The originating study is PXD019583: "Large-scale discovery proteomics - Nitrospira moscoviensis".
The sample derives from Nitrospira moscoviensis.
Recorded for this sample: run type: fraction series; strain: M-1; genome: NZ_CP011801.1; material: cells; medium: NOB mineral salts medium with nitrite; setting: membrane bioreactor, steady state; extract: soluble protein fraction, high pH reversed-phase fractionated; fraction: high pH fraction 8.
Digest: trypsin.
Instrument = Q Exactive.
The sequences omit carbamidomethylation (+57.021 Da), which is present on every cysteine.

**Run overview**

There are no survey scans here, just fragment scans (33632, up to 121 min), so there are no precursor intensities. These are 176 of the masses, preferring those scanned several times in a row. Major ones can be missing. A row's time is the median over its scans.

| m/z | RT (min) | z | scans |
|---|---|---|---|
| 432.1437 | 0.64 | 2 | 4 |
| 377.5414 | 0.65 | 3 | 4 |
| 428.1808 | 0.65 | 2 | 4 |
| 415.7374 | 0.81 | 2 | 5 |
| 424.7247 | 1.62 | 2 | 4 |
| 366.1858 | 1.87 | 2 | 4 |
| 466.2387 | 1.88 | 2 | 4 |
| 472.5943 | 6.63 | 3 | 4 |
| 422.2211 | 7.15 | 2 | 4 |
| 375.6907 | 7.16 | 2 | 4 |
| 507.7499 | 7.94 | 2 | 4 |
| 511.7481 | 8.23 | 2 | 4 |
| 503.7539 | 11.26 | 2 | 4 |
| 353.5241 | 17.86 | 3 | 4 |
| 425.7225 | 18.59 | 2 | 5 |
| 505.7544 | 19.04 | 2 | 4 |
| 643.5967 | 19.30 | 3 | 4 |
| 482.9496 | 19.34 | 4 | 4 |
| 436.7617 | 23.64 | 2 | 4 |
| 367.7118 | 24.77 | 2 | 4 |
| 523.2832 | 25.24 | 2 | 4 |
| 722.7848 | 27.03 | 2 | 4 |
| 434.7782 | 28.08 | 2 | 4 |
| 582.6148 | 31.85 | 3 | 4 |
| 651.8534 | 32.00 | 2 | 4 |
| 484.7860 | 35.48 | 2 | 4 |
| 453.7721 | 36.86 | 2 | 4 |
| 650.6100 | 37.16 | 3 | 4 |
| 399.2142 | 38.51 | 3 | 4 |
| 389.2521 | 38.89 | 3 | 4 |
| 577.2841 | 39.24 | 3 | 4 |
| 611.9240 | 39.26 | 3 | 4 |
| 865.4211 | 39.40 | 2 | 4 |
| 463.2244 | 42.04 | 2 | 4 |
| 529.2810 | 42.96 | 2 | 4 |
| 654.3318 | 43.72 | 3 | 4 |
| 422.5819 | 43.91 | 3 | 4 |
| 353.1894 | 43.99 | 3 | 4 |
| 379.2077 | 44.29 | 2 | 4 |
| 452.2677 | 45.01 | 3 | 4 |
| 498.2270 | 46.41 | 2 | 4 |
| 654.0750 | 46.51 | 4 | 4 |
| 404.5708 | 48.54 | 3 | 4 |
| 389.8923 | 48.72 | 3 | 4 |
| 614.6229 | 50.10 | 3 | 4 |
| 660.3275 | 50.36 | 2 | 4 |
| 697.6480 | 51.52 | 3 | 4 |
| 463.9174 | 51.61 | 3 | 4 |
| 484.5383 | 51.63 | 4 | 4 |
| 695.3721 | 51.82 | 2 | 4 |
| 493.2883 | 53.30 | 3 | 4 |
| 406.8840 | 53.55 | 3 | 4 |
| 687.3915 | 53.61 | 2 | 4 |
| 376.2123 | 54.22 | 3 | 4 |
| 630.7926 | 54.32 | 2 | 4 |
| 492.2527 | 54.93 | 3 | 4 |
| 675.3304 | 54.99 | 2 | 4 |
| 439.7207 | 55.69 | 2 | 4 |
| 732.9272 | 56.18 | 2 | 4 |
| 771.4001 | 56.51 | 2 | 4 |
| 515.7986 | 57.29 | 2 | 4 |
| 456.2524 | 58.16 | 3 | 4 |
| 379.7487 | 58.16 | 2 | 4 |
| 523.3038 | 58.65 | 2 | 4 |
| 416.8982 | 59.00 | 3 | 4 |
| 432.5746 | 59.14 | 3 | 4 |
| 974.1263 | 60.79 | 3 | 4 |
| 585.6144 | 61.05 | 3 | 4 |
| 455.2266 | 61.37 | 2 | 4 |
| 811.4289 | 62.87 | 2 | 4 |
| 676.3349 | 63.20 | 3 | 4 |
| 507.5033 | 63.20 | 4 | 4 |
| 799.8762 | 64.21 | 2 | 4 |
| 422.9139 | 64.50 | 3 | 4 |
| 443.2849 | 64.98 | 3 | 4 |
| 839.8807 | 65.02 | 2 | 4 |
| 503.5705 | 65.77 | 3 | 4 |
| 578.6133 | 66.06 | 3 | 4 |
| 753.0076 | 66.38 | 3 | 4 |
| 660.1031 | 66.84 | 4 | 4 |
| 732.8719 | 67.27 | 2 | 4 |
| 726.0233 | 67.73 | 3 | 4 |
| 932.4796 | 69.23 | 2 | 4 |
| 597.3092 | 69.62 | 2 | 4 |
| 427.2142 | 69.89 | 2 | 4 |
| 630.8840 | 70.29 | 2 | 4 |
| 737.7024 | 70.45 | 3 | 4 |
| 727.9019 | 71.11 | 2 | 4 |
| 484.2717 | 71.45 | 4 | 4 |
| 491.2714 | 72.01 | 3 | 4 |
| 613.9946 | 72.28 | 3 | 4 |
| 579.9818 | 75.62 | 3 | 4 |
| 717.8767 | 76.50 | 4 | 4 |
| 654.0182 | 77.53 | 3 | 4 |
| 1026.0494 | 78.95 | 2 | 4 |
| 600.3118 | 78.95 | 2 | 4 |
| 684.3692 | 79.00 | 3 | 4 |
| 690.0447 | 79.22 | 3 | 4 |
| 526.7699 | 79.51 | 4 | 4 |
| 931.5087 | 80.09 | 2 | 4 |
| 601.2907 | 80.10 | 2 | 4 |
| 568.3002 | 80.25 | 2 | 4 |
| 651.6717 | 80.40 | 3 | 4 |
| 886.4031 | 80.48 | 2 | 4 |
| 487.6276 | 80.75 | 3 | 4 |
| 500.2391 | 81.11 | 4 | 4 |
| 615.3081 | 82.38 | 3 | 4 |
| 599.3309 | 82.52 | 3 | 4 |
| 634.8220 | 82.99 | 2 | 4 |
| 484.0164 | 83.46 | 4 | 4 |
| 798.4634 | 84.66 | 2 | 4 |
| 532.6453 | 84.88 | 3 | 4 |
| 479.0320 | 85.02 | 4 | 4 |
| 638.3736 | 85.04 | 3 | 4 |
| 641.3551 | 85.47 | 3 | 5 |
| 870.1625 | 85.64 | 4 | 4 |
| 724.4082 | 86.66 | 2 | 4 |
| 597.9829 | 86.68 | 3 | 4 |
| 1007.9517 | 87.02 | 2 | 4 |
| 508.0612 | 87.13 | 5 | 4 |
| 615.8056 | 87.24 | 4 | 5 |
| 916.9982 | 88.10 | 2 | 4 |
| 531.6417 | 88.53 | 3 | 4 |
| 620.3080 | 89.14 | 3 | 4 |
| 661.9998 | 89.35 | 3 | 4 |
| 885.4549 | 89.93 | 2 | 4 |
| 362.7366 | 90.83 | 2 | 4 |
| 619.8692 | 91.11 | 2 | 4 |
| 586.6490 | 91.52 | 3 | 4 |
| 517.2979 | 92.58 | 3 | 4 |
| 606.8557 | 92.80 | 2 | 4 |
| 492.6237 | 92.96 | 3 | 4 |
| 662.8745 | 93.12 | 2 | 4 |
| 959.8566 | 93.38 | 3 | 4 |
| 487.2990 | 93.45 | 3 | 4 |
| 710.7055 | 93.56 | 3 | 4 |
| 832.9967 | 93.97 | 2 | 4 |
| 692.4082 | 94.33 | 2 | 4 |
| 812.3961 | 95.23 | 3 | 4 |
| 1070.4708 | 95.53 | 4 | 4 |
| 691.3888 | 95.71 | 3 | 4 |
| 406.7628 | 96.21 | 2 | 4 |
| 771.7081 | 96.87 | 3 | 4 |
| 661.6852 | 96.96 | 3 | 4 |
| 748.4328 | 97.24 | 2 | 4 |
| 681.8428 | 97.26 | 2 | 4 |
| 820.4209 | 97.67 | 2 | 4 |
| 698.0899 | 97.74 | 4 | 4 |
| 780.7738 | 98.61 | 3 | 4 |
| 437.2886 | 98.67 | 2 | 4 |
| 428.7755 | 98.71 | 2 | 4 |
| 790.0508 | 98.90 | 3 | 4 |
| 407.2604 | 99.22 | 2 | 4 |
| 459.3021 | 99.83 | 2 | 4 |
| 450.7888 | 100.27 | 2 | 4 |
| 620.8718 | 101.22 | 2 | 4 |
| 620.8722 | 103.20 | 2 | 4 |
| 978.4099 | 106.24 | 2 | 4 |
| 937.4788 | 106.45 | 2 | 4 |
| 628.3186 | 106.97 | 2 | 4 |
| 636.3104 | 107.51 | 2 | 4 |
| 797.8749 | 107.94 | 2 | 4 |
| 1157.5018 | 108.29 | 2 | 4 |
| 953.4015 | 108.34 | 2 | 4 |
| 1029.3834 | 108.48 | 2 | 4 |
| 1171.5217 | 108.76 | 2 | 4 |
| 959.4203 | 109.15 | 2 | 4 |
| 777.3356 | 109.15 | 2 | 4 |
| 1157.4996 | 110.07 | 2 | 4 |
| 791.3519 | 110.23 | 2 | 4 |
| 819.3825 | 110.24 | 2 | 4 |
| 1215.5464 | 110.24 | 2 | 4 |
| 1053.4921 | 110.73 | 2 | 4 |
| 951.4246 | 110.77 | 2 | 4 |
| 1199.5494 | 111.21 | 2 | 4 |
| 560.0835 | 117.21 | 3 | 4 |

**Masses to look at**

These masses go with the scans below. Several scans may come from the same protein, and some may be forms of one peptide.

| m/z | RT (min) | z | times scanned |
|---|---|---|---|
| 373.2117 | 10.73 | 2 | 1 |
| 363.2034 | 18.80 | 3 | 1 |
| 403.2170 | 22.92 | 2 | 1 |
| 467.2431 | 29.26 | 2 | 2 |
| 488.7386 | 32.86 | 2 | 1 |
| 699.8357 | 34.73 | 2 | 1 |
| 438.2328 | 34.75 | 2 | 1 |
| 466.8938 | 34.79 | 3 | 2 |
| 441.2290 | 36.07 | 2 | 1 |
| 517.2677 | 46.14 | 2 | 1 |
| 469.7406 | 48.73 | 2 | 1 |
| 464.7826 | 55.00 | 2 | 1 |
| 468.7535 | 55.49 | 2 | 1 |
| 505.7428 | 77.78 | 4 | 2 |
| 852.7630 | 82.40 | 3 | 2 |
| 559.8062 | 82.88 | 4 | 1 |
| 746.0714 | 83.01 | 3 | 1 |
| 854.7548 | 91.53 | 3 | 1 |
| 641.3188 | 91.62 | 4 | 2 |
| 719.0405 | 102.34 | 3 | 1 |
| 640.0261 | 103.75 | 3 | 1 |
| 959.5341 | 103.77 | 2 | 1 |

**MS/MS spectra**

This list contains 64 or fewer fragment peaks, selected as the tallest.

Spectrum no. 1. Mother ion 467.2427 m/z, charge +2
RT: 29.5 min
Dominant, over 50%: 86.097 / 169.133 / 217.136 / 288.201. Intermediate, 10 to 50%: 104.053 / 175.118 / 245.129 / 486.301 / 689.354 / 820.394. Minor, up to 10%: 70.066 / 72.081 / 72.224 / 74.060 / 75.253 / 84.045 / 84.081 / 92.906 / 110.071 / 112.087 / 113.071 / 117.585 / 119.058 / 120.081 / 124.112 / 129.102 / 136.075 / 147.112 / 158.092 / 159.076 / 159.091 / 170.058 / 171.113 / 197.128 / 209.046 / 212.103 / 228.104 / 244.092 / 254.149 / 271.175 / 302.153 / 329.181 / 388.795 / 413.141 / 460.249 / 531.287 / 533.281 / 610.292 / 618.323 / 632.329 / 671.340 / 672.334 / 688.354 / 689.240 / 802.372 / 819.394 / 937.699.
Peak annotations: {"y1": 175.118, "y2": 288.201, "y4": 460.249, "y5": 531.287, "y6": 632.329, "y7": 689.354, "y8": 820.394, "b2": 245.129, "b3": 302.153, "y1-17": 158.092, "y2-17": 271.175, "y7-18": 671.340, "y7-17": 672.334, "a2": 217.136, "int(GT)": 159.076, "int(AGD)": 244.092, "immonium T": 74.060, "immonium L/I": 86.097, "immonium M": 104.053, "immonium R-17": 112.087}
First choice: LMGTAGDLR
Certainty: secure
From: Putative Oligoendopeptidase F (NITMOv2_3603, A0A0K2GGB6)

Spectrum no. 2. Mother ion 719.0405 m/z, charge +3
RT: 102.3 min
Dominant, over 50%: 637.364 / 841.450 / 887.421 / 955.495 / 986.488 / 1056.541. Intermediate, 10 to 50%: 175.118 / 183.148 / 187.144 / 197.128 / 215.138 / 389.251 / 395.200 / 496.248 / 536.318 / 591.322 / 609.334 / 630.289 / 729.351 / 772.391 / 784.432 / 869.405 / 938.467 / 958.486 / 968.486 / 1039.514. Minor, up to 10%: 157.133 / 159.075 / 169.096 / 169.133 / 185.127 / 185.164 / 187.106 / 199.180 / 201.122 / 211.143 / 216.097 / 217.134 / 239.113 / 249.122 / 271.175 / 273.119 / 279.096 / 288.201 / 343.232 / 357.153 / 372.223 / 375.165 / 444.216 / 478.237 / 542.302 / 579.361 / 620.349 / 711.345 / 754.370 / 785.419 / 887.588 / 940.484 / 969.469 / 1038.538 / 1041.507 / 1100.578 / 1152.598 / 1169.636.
Peak annotations: {"y1": 175.118, "y2": 288.201, "y3": 389.251, "y4": 536.318, "y5": 637.364, "y6": 784.432, "y7": 841.450, "y8": 955.495, "y9": 1056.541, "y10": 1169.636, "b2": 159.075, "b4": 395.200, "b5": 496.248, "b6": 609.334, "b7": 772.391, "b8": 887.421, "b8^2": 444.216, "b9": 986.488, "y2-17": 271.175, "y3-17": 372.223, "y8-17": 938.467, "y9-18": 1038.538, "y9-17": 1039.514, "y10-17": 1152.598, "y16-18^2": 940.484, "b5-18": 478.237, "b6-18": 591.322, "b8-18": 869.405, "b9-18": 968.486, "int(TL-28)": 187.144, "int(TL-18)": 197.128, "int(TL)": 215.138, "int(TN)": 216.097, "int(HT)": 239.113, "int(FT)": 249.122, "int(TNG)": 273.119, "int(YD)": 279.096}
First choice: SAVHTLYDVITNGFTFTLR
Certainty: secure
From: Putative Oligoendopeptidase F (NITMOv2_3603, A0A0K2GGB6)

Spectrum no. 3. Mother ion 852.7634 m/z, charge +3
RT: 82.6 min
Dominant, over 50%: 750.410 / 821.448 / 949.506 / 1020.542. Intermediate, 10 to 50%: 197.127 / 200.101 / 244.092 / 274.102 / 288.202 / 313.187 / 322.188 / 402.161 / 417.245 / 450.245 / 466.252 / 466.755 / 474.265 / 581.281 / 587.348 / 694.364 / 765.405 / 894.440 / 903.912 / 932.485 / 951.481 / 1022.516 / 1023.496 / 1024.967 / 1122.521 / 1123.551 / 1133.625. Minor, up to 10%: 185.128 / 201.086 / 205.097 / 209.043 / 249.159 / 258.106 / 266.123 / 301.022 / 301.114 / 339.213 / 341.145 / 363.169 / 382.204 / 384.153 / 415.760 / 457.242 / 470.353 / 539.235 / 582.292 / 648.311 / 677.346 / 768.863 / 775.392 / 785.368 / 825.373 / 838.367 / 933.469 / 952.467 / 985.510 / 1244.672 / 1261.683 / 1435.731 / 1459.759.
Peak annotations: {"y2": 288.202, "y3": 417.245, "y4": 474.265, "y5": 587.348, "y6": 750.410, "y7": 821.448, "y8": 949.506, "y9": 1020.542, "y10": 1133.625, "y11": 1261.683, "b2": 185.128, "b3": 322.188, "b4": 450.245, "b5": 581.281, "b6": 694.364, "b7": 765.405, "b8": 894.440, "b11": 1123.551, "y4-17": 457.242, "y8-17": 932.485, "y8-18^2": 466.252, "b6-17": 677.346, "int(AQ)": 200.101, "int(AE)": 201.086, "int(DQ)": 244.092, "int(AEG)": 258.106, "int(HQ)": 266.123, "int(TGD)": 274.102, "int(GDQ)": 301.114, "int(QLA)": 313.187, "int(TGDQ)": 402.161, "y8-18^2 M+1": 466.755}
First choice: LAHQMIAEGATGDQLAQAYIGELR
Certainty: secure
From: Putative Oligoendopeptidase F (NITMOv2_3603, A0A0K2GGB6)

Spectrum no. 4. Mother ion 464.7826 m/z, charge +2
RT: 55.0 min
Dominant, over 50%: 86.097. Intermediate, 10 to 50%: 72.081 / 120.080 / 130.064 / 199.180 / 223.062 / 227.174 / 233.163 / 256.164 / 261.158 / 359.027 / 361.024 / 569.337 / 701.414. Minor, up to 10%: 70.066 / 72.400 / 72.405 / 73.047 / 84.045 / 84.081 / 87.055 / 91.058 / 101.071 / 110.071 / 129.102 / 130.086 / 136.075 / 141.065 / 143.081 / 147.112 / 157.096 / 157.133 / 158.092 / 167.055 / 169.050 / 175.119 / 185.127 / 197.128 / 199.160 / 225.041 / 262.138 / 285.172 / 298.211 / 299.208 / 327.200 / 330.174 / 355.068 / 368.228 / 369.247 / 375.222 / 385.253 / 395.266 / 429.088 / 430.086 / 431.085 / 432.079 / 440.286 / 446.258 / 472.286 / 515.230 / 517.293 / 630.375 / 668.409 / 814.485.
Peak annotations: {"y1": 175.119, "y3": 385.253, "y4": 472.286, "y5": 569.337, "y5^2": 285.172, "y6": 668.409, "b2": 261.158, "y1-17": 158.092, "y3-17": 368.228, "a2": 233.163, "int(VP)": 197.128, "immonium P": 70.066, "immonium V": 72.081, "immonium L/I": 86.097, "immonium F": 120.080}
First choice: FIVPSPIR
Certainty: secure
From: Transcriptional regulator MraZ (mraZ, A0A0K2G8V8)
Probably mixed in: ILALAALDK (2+, m/z 464.30): y1 147.112, b2 227.174, y2 262.138, b3 298.211, y3 375.222, y4 446.258, y5 517.293, y6 630.375, y7 701.414

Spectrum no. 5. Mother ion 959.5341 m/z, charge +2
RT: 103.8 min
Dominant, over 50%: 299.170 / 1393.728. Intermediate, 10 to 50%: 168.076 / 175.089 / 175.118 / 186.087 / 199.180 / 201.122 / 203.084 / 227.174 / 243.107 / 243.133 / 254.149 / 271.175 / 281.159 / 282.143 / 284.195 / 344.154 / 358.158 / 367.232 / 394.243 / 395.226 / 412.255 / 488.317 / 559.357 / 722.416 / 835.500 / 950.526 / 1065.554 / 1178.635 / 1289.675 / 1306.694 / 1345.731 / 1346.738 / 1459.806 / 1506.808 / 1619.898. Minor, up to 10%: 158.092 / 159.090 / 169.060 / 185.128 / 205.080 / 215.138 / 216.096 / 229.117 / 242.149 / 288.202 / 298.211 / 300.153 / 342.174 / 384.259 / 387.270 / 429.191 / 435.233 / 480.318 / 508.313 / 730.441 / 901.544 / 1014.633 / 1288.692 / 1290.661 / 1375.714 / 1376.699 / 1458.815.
Peak annotations: {"y1": 175.118, "y2": 288.202, "y3": 387.270, "y4": 488.317, "y5": 559.357, "y6": 722.416, "y7": 835.500, "y8": 950.526, "y9": 1065.554, "y10": 1178.635, "y11": 1306.694, "y12": 1393.728, "y13": 1506.808, "y14": 1619.898, "b2": 186.087, "b3": 299.170, "b4": 412.255, "y11-18": 1288.692, "y11-17": 1289.675, "y12-18": 1375.714, "y12-17": 1376.699, "b2-18": 168.076, "b2-17": 169.060, "b3-18": 281.159, "b3-17": 282.143, "b4-18": 394.243, "b4-17": 395.226, "b5-17": 508.313, "a2": 158.092, "a3": 271.175, "a4": 384.259, "int(LL-28)": 199.180, "int(LS)": 201.122, "int(SQ)": 216.096, "int(LL)": 227.174, "int(LD)": 229.117, "int(QL)": 242.149, "int(GLL)": 284.195}
First choice: QGLLLSQLDDIYATVLR
Certainty: secure
From: Putative Oligoendopeptidase F (NITMOv2_3603, A0A0K2GGB6)

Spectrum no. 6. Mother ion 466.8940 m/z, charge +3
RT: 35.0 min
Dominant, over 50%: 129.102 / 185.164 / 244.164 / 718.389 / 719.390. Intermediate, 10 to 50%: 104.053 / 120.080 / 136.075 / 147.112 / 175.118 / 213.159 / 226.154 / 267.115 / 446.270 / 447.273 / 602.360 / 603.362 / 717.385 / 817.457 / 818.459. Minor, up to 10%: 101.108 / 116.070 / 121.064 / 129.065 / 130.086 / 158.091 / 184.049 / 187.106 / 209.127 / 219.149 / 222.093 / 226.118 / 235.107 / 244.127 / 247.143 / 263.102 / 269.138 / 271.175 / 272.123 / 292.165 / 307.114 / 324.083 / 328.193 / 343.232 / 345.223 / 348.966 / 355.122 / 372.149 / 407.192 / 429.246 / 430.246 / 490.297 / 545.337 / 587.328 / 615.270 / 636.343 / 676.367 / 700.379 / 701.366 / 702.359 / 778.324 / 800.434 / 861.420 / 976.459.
Peak annotations: {"y1": 147.112, "y2": 244.164, "y3": 343.232, "y4": 490.297, "y6": 676.367, "y9": 976.459, "y1-18": 129.102, "y1-17": 130.086, "y2-18": 226.154, "y5-18": 587.328, "a2": 267.115, "int(DQGA)": 372.149, "int(YKD)": 407.192, "immonium K": 101.108, "immonium M": 104.053, "immonium F": 120.080, "immonium Y": 136.075}
First choice: MYKDQGADFVPK
Certainty: secure
From: Putative Oligoendopeptidase F (NITMOv2_3603, A0A0K2GGB6)

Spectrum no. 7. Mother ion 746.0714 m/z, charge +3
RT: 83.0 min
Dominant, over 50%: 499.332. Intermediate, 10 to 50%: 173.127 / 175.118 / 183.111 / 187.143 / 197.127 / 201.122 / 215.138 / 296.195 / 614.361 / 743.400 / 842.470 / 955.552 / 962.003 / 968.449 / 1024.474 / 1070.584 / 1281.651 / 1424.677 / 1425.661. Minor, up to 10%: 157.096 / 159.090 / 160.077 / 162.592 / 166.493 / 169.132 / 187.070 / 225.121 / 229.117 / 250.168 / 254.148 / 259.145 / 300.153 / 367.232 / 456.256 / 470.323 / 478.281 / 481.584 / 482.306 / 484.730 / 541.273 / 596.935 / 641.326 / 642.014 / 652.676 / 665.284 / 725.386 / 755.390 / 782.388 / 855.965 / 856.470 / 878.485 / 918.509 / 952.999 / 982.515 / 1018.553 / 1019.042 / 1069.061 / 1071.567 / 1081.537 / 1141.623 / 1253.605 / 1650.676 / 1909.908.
Peak annotations: {"y1": 175.118, "y4": 499.332, "y4^2": 250.168, "y5": 614.361, "y6": 743.400, "y7": 842.470, "y8": 955.552, "y8^2": 478.281, "y9": 1070.584, "y10": 1141.623, "y14^2": 855.965, "y16^2": 962.003, "y17^2": 1018.553, "y18^2": 1069.061, "b2": 201.122, "b8": 982.515, "b11": 1281.651, "b11^2": 641.326, "y4-17": 482.306, "y6-18": 725.386, "y16-18^2": 952.999, "b2-18": 183.111, "b3-18": 296.195, "a2": 173.127, "int(PV-28)": 169.132, "int(AD)": 187.070, "int(TI-28)": 187.143, "int(PV)": 197.127, "int(TI)": 215.138, "int(DL)": 229.117, "int(LAD)": 300.153, "int(PDRWNL)": 782.388, "immonium W": 159.090, "y14^2 M+1": 856.470}
First choice: VTIPDRWNLADLVEDPVKR
Certainty: secure
From: Putative Oligoendopeptidase F (NITMOv2_3603, A0A0K2GGB6)

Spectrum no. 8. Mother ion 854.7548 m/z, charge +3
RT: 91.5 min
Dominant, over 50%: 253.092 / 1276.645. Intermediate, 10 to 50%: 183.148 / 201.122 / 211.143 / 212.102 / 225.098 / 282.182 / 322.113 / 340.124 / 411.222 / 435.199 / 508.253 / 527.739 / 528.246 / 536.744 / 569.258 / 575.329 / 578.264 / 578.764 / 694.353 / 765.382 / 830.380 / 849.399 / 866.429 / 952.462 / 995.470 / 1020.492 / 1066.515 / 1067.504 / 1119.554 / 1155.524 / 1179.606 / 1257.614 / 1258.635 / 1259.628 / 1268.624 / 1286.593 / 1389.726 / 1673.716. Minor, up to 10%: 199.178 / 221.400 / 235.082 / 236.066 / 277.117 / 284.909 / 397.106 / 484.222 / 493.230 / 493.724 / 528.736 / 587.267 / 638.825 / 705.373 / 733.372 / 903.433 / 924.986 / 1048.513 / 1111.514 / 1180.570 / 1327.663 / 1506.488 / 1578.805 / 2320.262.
Peak annotations: {"y4": 508.253, "y6": 694.353, "y7": 765.382, "y8": 866.429, "y9": 995.470, "y10": 1066.515, "y11": 1179.606, "y12": 1276.645, "y12^2": 638.825, "y13": 1389.726, "b2": 253.092, "b3": 340.124, "b8^2": 493.230, "b9^2": 536.744, "b10^2": 587.267, "b11": 1286.593, "y8-17": 849.399, "y10-18": 1048.513, "y12-18": 1258.635, "y12-17": 1259.628, "b2-18": 235.082, "b3-18": 322.113, "b4-18": 435.199, "b7-18": 830.380, "b8-18^2": 484.222, "b9-18^2": 527.739, "b10-18": 1155.524, "b10-18^2": 578.264, "b11-18": 1268.624, "a2": 225.098, "int(LP-28)": 183.148, "int(SI)": 201.122, "int(LP)": 211.143, "int(PLA)": 282.182, "int(PLAE)": 411.222, "b9-18^2 M+1": 528.246, "b10-18^2 M+1": 578.764}
First choice: DHSIFTFHSTLPLAETASVFGER
Certainty: secure
From: Putative Oligoendopeptidase F (NITMOv2_3603, A0A0K2GGB6)

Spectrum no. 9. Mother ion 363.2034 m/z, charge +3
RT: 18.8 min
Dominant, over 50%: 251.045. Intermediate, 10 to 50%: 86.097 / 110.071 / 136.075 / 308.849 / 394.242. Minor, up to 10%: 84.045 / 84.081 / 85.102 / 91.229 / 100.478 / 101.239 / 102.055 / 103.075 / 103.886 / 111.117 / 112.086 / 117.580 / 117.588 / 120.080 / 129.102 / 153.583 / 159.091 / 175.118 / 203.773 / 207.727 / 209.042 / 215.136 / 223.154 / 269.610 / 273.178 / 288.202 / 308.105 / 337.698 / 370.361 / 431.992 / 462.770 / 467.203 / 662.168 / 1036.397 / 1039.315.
Peak annotations: {"y1": 175.118, "y4^2": 273.178, "y5^2": 337.698, "y6^2": 394.242, "y7^2": 462.770, "y7^3": 308.849, "immonium E-18": 84.045, "immonium L/I": 86.097, "immonium E": 102.055, "immonium H": 110.071, "immonium R-17": 112.086, "immonium Y": 136.075}
First choice: YHLETIRR
Certainty: secure
From: Putative Oligoendopeptidase F (NITMOv2_3603, A0A0K2GGB6)

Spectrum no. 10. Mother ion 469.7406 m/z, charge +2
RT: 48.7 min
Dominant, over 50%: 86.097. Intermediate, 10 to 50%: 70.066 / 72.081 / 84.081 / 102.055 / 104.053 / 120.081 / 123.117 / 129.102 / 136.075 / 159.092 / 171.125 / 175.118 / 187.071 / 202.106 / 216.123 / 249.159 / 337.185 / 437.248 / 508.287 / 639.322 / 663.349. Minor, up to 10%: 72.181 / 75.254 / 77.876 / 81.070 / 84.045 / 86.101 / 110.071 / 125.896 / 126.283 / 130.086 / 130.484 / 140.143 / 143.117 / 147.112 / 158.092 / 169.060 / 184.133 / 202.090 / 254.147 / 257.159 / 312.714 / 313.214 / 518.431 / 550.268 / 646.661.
Peak annotations: {"y1": 175.118, "y3": 437.248, "y4": 508.287, "y5": 639.322, "b2": 187.071, "y1-17": 158.092, "y2-17": 257.159, "b2-18": 169.060, "a1": 102.055, "immonium V": 72.081, "immonium E-18": 84.045, "immonium L/I": 86.097, "immonium M": 104.053, "immonium Y": 136.075}
First choice: EGLMAYVR
Certainty: secure
From: Putative Oligoendopeptidase F (NITMOv2_3603, A0A0K2GGB6)

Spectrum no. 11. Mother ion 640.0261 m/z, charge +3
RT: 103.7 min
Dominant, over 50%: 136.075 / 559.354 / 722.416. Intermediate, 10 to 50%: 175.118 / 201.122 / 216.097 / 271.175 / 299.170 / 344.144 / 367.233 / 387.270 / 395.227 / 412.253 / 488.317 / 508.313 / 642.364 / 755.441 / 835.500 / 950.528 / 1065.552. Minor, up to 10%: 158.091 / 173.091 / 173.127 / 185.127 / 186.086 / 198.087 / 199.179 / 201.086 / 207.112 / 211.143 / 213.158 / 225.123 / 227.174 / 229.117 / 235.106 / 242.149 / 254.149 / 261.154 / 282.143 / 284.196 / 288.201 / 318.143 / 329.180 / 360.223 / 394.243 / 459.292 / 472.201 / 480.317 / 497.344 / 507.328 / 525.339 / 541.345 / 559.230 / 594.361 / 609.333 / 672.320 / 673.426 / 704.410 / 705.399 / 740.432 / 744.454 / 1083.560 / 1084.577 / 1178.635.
The same neutral mass as scan 5, at another charge and at about the same time. Shared peaks include scan 5's y3, y4, y5, y6, y7, y8, y9 and y10.
Peak annotations: {"y1": 175.118, "y2": 288.201, "y3": 387.270, "y4": 488.317, "y5": 559.354, "y6": 722.416, "y7": 835.500, "y8": 950.528, "y9": 1065.552, "y10": 1178.635, "b2": 186.086, "b3": 299.170, "b4": 412.253, "b5": 525.339, "b7": 740.432, "b10": 1083.560, "y5-18": 541.345, "y6-18": 704.410, "b3-17": 282.143, "b4-18": 394.243, "b4-17": 395.227, "b5-18": 507.328, "b5-17": 508.313, "b6-18": 594.361, "a2": 158.091, "a3": 271.175, "a5": 497.344, "int(AT)": 173.091, "int(LS-28)": 173.127, "int(SQ-18)": 198.087, "int(LL-28)": 199.179, "int(LS)": 201.122, "int(YA-28)": 207.112, "int(VL)": 213.158, "int(SQ)": 216.097, "int(LL)": 227.174, "int(LD)": 229.117, "int(YA)": 235.106, "int(QL)": 242.149, "int(GLL)": 284.196, "int(LSQ)": 329.180, "int(LDD)": 344.144, "int(QLDD)": 472.201, "immonium Y": 136.075}
First choice: QGLLLSQLDDIYATVLR
Certainty: secure
From: Putative Oligoendopeptidase F (NITMOv2_3603, A0A0K2GGB6)

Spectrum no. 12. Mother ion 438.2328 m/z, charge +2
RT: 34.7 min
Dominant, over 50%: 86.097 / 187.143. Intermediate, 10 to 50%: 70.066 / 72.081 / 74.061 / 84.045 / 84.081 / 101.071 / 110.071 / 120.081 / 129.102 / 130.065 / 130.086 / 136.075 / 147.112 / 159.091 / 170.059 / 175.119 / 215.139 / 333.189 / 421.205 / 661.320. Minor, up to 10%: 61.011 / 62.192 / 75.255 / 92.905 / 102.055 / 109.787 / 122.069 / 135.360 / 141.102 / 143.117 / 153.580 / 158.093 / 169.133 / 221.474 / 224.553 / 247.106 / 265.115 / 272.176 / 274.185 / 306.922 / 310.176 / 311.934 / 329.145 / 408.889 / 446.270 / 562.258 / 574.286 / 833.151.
Peak annotations: {"y1": 147.112, "y2": 333.189, "y4": 562.258, "y5": 661.320, "b2": 215.139, "y1-18": 129.102, "y1-17": 130.086, "a1": 74.061, "a2": 187.143, "int(VND)": 329.145, "immonium V": 72.081, "immonium K-17": 84.081, "immonium L/I": 86.097, "immonium W": 159.091}
First choice: TLVNDWK
Certainty: secure
From: Putative Oligoendopeptidase F (NITMOv2_3603, A0A0K2GGB6)

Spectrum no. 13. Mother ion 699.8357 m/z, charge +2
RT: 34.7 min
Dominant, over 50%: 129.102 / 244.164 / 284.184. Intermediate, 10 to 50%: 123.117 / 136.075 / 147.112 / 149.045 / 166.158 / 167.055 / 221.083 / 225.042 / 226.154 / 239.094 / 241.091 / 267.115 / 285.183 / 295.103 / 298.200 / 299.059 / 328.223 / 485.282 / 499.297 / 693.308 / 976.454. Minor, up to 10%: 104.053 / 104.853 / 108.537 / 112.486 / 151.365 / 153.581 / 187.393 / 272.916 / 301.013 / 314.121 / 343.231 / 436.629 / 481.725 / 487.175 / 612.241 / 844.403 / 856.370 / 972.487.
The same neutral mass as scan 6, in a different charge state and at about the same time. Shared peaks include that scan's y1, y2 and y3.
Peak annotations: {"y1": 147.112, "y2": 244.164, "y3": 343.231, "y1-18": 129.102, "y2-18": 226.154, "y8-17": 844.403, "a2": 267.115, "immonium M": 104.053, "immonium Y": 136.075}
First choice: MYKDQGADFVPK
Certainty: probable
From: Putative Oligoendopeptidase F (NITMOv2_3603, A0A0K2GGB6)

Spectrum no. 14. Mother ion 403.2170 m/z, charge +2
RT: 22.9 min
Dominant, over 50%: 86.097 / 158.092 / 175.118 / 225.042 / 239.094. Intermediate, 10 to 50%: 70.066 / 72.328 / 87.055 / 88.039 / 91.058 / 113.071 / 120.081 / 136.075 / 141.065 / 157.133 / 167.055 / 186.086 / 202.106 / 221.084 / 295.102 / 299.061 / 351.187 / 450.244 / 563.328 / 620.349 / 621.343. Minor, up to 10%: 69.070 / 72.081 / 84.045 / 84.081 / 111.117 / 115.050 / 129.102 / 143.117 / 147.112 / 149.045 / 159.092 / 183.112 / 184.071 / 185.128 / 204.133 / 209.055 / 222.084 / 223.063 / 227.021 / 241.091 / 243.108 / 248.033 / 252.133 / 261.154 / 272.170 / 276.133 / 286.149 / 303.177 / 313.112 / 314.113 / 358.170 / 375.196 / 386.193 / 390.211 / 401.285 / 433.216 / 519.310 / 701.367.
Peak annotations: {"y1": 175.118, "y2": 303.177, "y3": 450.244, "y4": 563.328, "y5": 620.349, "b2": 186.086, "b3": 243.108, "y2-17": 286.149, "y3-17": 433.216, "a1": 87.055, "a2": 158.092, "immonium Q-17": 84.045, "immonium L/I": 86.097, "immonium F": 120.081}
First choice: NAGIFQR
Certainty: secure
From: Putative Oligoendopeptidase F (NITMOv2_3603, A0A0K2GGB6)

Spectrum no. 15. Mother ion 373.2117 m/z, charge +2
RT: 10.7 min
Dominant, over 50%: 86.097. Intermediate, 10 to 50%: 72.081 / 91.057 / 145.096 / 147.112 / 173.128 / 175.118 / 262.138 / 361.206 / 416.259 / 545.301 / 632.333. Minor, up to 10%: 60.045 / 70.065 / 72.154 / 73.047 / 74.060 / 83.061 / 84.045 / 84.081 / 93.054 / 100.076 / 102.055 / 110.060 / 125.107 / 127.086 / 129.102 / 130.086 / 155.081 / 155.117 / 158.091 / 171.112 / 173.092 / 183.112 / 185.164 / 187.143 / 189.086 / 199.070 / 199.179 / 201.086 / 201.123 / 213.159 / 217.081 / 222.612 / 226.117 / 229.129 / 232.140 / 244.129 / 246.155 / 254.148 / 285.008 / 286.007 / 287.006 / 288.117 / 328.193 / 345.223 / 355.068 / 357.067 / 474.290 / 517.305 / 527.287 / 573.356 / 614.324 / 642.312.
Peak annotations: {"y1": 175.118, "y2": 246.155, "y3": 345.223, "y4": 416.259, "y5": 545.301, "y6": 632.333, "b2": 201.123, "y1-17": 158.091, "y2-17": 229.129, "y3-17": 328.193, "y5-18": 527.287, "y6-18": 614.324, "b2-18": 183.112, "a2": 173.128, "int(AV)": 171.112, "int(EA-28)": 173.092, "int(SE-28)": 189.086, "int(SE-18)": 199.070, "int(EA)": 201.086, "int(SE)": 217.081, "int(SEA)": 288.117, "immonium S": 60.045, "immonium V": 72.081, "immonium E-18": 84.045, "immonium L/I": 86.097, "immonium E": 102.055}
First choice: LSEAVAR
Certainty: secure
From: Putative Oligoendopeptidase F (NITMOv2_3603, A0A0K2GGB6)

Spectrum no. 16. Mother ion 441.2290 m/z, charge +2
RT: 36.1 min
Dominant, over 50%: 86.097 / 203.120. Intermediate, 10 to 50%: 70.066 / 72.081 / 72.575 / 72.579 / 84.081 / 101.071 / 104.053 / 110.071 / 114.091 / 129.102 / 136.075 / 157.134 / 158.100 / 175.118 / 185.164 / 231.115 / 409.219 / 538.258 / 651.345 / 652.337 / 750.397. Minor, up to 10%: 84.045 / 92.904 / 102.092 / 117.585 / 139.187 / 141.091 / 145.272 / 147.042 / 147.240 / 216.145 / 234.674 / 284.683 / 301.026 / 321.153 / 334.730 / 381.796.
Peak annotations: {"y1": 175.118, "y3": 409.219, "y4": 538.258, "y5": 651.345, "b2": 231.115, "y2-17": 321.153, "a2": 203.120, "immonium V": 72.081, "immonium E-18": 84.045, "immonium L/I": 86.097, "immonium M": 104.053, "immonium Y": 136.075}
First choice: MVLEAYR
Certainty: secure
From: Putative Oligoendopeptidase F (NITMOv2_3603, A0A0K2GGB6)

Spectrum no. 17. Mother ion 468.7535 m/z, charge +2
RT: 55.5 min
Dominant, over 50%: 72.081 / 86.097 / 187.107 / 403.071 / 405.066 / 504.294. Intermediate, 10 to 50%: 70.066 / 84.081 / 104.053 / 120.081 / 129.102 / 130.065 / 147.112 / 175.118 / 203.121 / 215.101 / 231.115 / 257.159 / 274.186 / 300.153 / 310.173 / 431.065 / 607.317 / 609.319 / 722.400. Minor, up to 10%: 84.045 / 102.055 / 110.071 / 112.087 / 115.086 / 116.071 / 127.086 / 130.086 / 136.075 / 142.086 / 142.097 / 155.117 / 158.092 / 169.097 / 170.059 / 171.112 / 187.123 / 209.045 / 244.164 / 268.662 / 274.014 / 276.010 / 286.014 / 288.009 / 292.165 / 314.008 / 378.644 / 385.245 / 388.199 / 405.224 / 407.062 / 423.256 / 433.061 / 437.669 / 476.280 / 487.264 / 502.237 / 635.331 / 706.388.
Peak annotations: {"y1": 147.112, "y2": 310.173, "y3": 423.256, "y5": 609.319, "y6": 722.400, "b2": 215.101, "y1-18": 129.102, "y1-17": 130.086, "y2-18": 292.165, "a2": 187.107, "int(LGE)": 300.153, "immonium V": 72.081, "immonium E-18": 84.045, "immonium K-17": 84.081, "immonium L/I": 86.097, "immonium E": 102.055, "immonium Y": 136.075}
First choice: DVLGEIYK
Certainty: secure
From: Putative Oligoendopeptidase F (NITMOv2_3603, A0A0K2GGB6)

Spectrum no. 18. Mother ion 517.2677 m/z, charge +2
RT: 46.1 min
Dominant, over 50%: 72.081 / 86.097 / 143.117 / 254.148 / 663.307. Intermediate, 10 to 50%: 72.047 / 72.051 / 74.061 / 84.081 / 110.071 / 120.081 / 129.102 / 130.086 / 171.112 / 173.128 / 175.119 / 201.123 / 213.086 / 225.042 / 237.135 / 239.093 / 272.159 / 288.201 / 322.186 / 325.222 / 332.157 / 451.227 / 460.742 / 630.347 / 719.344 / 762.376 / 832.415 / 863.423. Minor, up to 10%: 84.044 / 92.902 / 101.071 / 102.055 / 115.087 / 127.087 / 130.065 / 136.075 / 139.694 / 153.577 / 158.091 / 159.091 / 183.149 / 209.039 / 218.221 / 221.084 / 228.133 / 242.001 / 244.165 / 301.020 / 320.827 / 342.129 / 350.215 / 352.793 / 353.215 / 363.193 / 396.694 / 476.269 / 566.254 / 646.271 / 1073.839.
Peak annotations: {"y1": 175.119, "y2": 322.186, "y3": 451.227, "y4": 566.254, "y5": 663.307, "y5^2": 332.157, "y6": 762.376, "y7": 863.423, "b2": 171.112, "b3": 272.159, "y1-17": 158.091, "b3-18": 254.148, "b4-18": 353.215, "a2": 143.117, "a3": 244.165, "int(VT-28)": 173.128, "int(VT)": 201.123, "int(PD)": 213.086, "int(PDE)": 342.129, "immonium V": 72.081, "immonium T": 74.061, "immonium E-18": 84.044, "immonium E": 102.055, "immonium F": 120.081}
First choice: AVTVPDEFR
Certainty: secure
From: Putative Oligoendopeptidase F (NITMOv2_3603, A0A0K2GGB6)

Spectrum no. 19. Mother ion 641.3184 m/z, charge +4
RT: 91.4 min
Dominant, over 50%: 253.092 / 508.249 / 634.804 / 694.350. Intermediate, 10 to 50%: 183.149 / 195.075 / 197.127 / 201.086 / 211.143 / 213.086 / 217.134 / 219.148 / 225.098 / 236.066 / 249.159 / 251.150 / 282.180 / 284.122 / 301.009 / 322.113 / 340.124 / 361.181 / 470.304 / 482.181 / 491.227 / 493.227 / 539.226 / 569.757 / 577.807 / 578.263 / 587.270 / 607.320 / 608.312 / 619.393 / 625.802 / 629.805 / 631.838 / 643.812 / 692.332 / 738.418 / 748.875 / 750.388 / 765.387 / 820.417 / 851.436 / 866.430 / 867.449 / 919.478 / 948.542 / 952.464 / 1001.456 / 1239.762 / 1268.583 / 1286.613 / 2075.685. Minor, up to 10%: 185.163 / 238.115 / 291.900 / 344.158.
The same neutral mass as scan 8, in a different charge state and at about the same time. Shared peaks include scan 8's b3, b8^2, b10^2, b11, y4, y6, y7 and y8.
Peak annotations: {"y3": 361.181, "y4": 508.249, "y5": 607.320, "y6": 694.350, "y7": 765.387, "y8": 866.430, "b2": 253.092, "b3": 340.124, "b8^2": 493.227, "b10^2": 587.270, "b11": 1286.613, "b11^2": 643.812, "b12^2": 692.332, "b13^2": 748.875, "y3-17": 344.158, "y4-17": 491.227, "b3-18": 322.113, "b10-18^2": 578.263, "b11-18^2": 634.804, "a2": 225.098, "int(LP-28)": 183.149, "int(AE)": 201.086, "int(LP)": 211.143, "int(PLA)": 282.180}
First choice: DHSIFTFHSTLPLAETASVFGER
Certainty: secure
From: Putative Oligoendopeptidase F (NITMOv2_3603, A0A0K2GGB6)

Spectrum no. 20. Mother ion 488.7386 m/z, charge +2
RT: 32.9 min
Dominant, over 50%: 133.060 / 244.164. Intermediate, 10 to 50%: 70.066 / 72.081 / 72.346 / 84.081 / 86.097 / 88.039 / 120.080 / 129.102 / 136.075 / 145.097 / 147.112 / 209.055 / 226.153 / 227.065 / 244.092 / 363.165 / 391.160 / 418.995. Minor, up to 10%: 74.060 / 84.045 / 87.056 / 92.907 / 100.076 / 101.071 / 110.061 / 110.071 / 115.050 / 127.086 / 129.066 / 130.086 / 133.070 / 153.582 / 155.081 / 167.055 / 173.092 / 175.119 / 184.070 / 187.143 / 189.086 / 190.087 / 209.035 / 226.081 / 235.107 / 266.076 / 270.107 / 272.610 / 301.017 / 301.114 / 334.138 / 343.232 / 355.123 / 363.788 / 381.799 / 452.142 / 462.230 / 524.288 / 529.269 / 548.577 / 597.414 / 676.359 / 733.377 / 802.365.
Against scan 13, the neutral mass is about 422.19 Da lighter. Recurring here: scan 13's y1, y2 and y3.
Peak annotations: {"y1": 147.112, "y2": 244.164, "y3": 343.232, "y6": 676.359, "y7": 733.377, "b2": 244.092, "b3": 301.114, "y1-18": 129.102, "y1-17": 130.086, "y2-18": 226.153, "b2-18": 226.081, "b2-17": 227.065, "b4-17": 355.123, "a1": 88.039, "int(GA)": 129.066, "int(ADF)": 334.138, "int(GADF)": 391.160, "immonium P": 70.066, "immonium V": 72.081, "immonium Q-17": 84.045, "immonium K-17": 84.081, "immonium Q": 101.071, "immonium F": 120.080}
First choice: DQGADFVPK
Certainty: secure
From: Putative Oligoendopeptidase F (NITMOv2_3603, A0A0K2GGB6)

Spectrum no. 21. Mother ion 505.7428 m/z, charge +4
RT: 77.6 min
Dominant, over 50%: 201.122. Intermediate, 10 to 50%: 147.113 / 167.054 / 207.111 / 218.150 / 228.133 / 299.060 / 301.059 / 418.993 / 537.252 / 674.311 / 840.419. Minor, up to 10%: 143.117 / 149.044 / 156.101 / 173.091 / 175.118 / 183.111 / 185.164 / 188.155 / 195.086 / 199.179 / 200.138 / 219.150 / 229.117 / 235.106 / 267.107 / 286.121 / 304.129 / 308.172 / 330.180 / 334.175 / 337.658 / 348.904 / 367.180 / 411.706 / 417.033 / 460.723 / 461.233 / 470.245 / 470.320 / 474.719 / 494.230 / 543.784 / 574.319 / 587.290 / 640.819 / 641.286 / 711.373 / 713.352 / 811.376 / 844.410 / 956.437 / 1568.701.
Peak annotations: {"y1": 147.113, "y2": 218.150, "y5": 537.252, "y6": 674.311, "y6^2": 337.658, "y8": 844.410, "y12^2": 640.819, "b2": 229.117, "y2-18": 200.138, "a2": 201.122, "int(LGH)": 308.172}
First choice: DIATMAHELGHAVHGMMAK
Certainty: probable
From: Putative Oligoendopeptidase F (NITMOv2_3603, A0A0K2GGB6)
Probably mixed in: GGIISFVEHLNEAK (3+, m/z 505.27): b3 228.133, y4 461.233, y5 574.319, y6 711.373, y7 840.419

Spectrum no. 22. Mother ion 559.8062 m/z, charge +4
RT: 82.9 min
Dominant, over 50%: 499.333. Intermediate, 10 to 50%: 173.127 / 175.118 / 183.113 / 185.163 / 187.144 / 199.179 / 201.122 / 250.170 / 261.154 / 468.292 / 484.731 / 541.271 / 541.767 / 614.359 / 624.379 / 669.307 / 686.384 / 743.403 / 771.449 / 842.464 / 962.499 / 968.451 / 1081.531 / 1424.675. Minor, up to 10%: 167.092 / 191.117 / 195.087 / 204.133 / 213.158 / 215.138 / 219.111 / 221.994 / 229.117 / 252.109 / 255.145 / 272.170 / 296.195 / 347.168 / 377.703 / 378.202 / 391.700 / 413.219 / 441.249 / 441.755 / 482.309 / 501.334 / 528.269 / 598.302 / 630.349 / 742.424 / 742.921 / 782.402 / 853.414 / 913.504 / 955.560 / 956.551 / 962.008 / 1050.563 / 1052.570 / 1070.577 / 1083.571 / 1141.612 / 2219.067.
Same neutral mass as scan 7, in a different charge state and at about the same time. The peaks in common include that scan's y4^2, y5, y6, y7, y8, y9, y10 and y16^2.
Peak annotations: {"y1": 175.118, "y4": 499.333, "y4^2": 250.170, "y5": 614.359, "y6": 743.403, "y7": 842.464, "y8": 955.560, "y9": 1070.577, "y10": 1141.612, "y16^2": 962.008, "b2": 201.122, "y4-17": 482.309, "y7-17^2": 413.219, "y9-18": 1052.570, "b2-18": 183.113, "b3-18": 296.195, "a2": 173.127, "int(LV-28)": 185.163, "int(TI-28)": 187.144, "int(LV)": 213.158, "int(TI)": 215.138, "int(DL)": 229.117, "int(PDRWN)": 669.307}
First choice: VTIPDRWNLADLVEDPVKR
Certainty: secure
From: Putative Oligoendopeptidase F (NITMOv2_3603, A0A0K2GGB6)

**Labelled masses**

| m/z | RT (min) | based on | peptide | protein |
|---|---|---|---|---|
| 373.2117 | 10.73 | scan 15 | LSEAVAR | Putative Oligoendopeptidase F (A0A0K2GGB6) |
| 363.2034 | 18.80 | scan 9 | YHLETIRR | Putative Oligoendopeptidase F (A0A0K2GGB6) |
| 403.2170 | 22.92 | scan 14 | NAGIFQR | Putative Oligoendopeptidase F (A0A0K2GGB6) |
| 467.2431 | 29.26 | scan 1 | LMGTAGDLR | Putative Oligoendopeptidase F (A0A0K2GGB6) |
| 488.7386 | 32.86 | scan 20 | DQGADFVPK | Putative Oligoendopeptidase F (A0A0K2GGB6) |
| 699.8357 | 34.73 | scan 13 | MYKDQGADFVPK | Putative Oligoendopeptidase F (A0A0K2GGB6) |
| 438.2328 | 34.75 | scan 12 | TLVNDWK | Putative Oligoendopeptidase F (A0A0K2GGB6) |
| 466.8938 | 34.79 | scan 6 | MYKDQGADFVPK | Putative Oligoendopeptidase F (A0A0K2GGB6) |
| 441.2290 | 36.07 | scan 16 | MVLEAYR | Putative Oligoendopeptidase F (A0A0K2GGB6) |
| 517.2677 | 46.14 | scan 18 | AVTVPDEFR | Putative Oligoendopeptidase F (A0A0K2GGB6) |
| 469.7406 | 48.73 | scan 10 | EGLMAYVR | Putative Oligoendopeptidase F (A0A0K2GGB6) |
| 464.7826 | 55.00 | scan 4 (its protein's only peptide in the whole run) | FIVPSPIR | mraZ (rests on one peptide) |
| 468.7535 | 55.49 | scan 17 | DVLGEIYK | Putative Oligoendopeptidase F (A0A0K2GGB6) |
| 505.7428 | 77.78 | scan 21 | DIATMAHELGHAVHGMMAK | Putative Oligoendopeptidase F (A0A0K2GGB6) |
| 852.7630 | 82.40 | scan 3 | LAHQMIAEGATGDQLAQAYIGELR | Putative Oligoendopeptidase F (A0A0K2GGB6) |
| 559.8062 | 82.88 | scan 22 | VTIPDRWNLADLVEDPVKR | Putative Oligoendopeptidase F (A0A0K2GGB6) |
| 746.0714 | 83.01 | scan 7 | VTIPDRWNLADLVEDPVKR | Putative Oligoendopeptidase F (A0A0K2GGB6) |
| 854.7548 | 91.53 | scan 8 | DHSIFTFHSTLPLAETASVFGER | Putative Oligoendopeptidase F (A0A0K2GGB6) |
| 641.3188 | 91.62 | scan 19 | DHSIFTFHSTLPLAETASVFGER | Putative Oligoendopeptidase F (A0A0K2GGB6) |
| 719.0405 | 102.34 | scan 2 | SAVHTLYDVITNGFTFTLR | Putative Oligoendopeptidase F (A0A0K2GGB6) |
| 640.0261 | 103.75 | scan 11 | QGLLLSQLDDIYATVLR | Putative Oligoendopeptidase F (A0A0K2GGB6) |
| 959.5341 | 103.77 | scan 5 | QGLLLSQLDDIYATVLR | Putative Oligoendopeptidase F (A0A0K2GGB6) |

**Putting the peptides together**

- Scans 1, 2, 3, 5, 6, 7, 8, 9, 10, 11, 12, 13, 14, 15, 16, 17, 18, 19, 20, 21 and 22: 17 peptides of Putative Oligoendopeptidase F (NITMOv2_3603, A0A0K2GGB6). These scans cover residues 18-36, 73-79, 137-153, 176-194, 205-212, 235-249, 286-292, 330-336, 390-431, 448-464, 474-497, 503-511 and 543-554 of its 603 residues.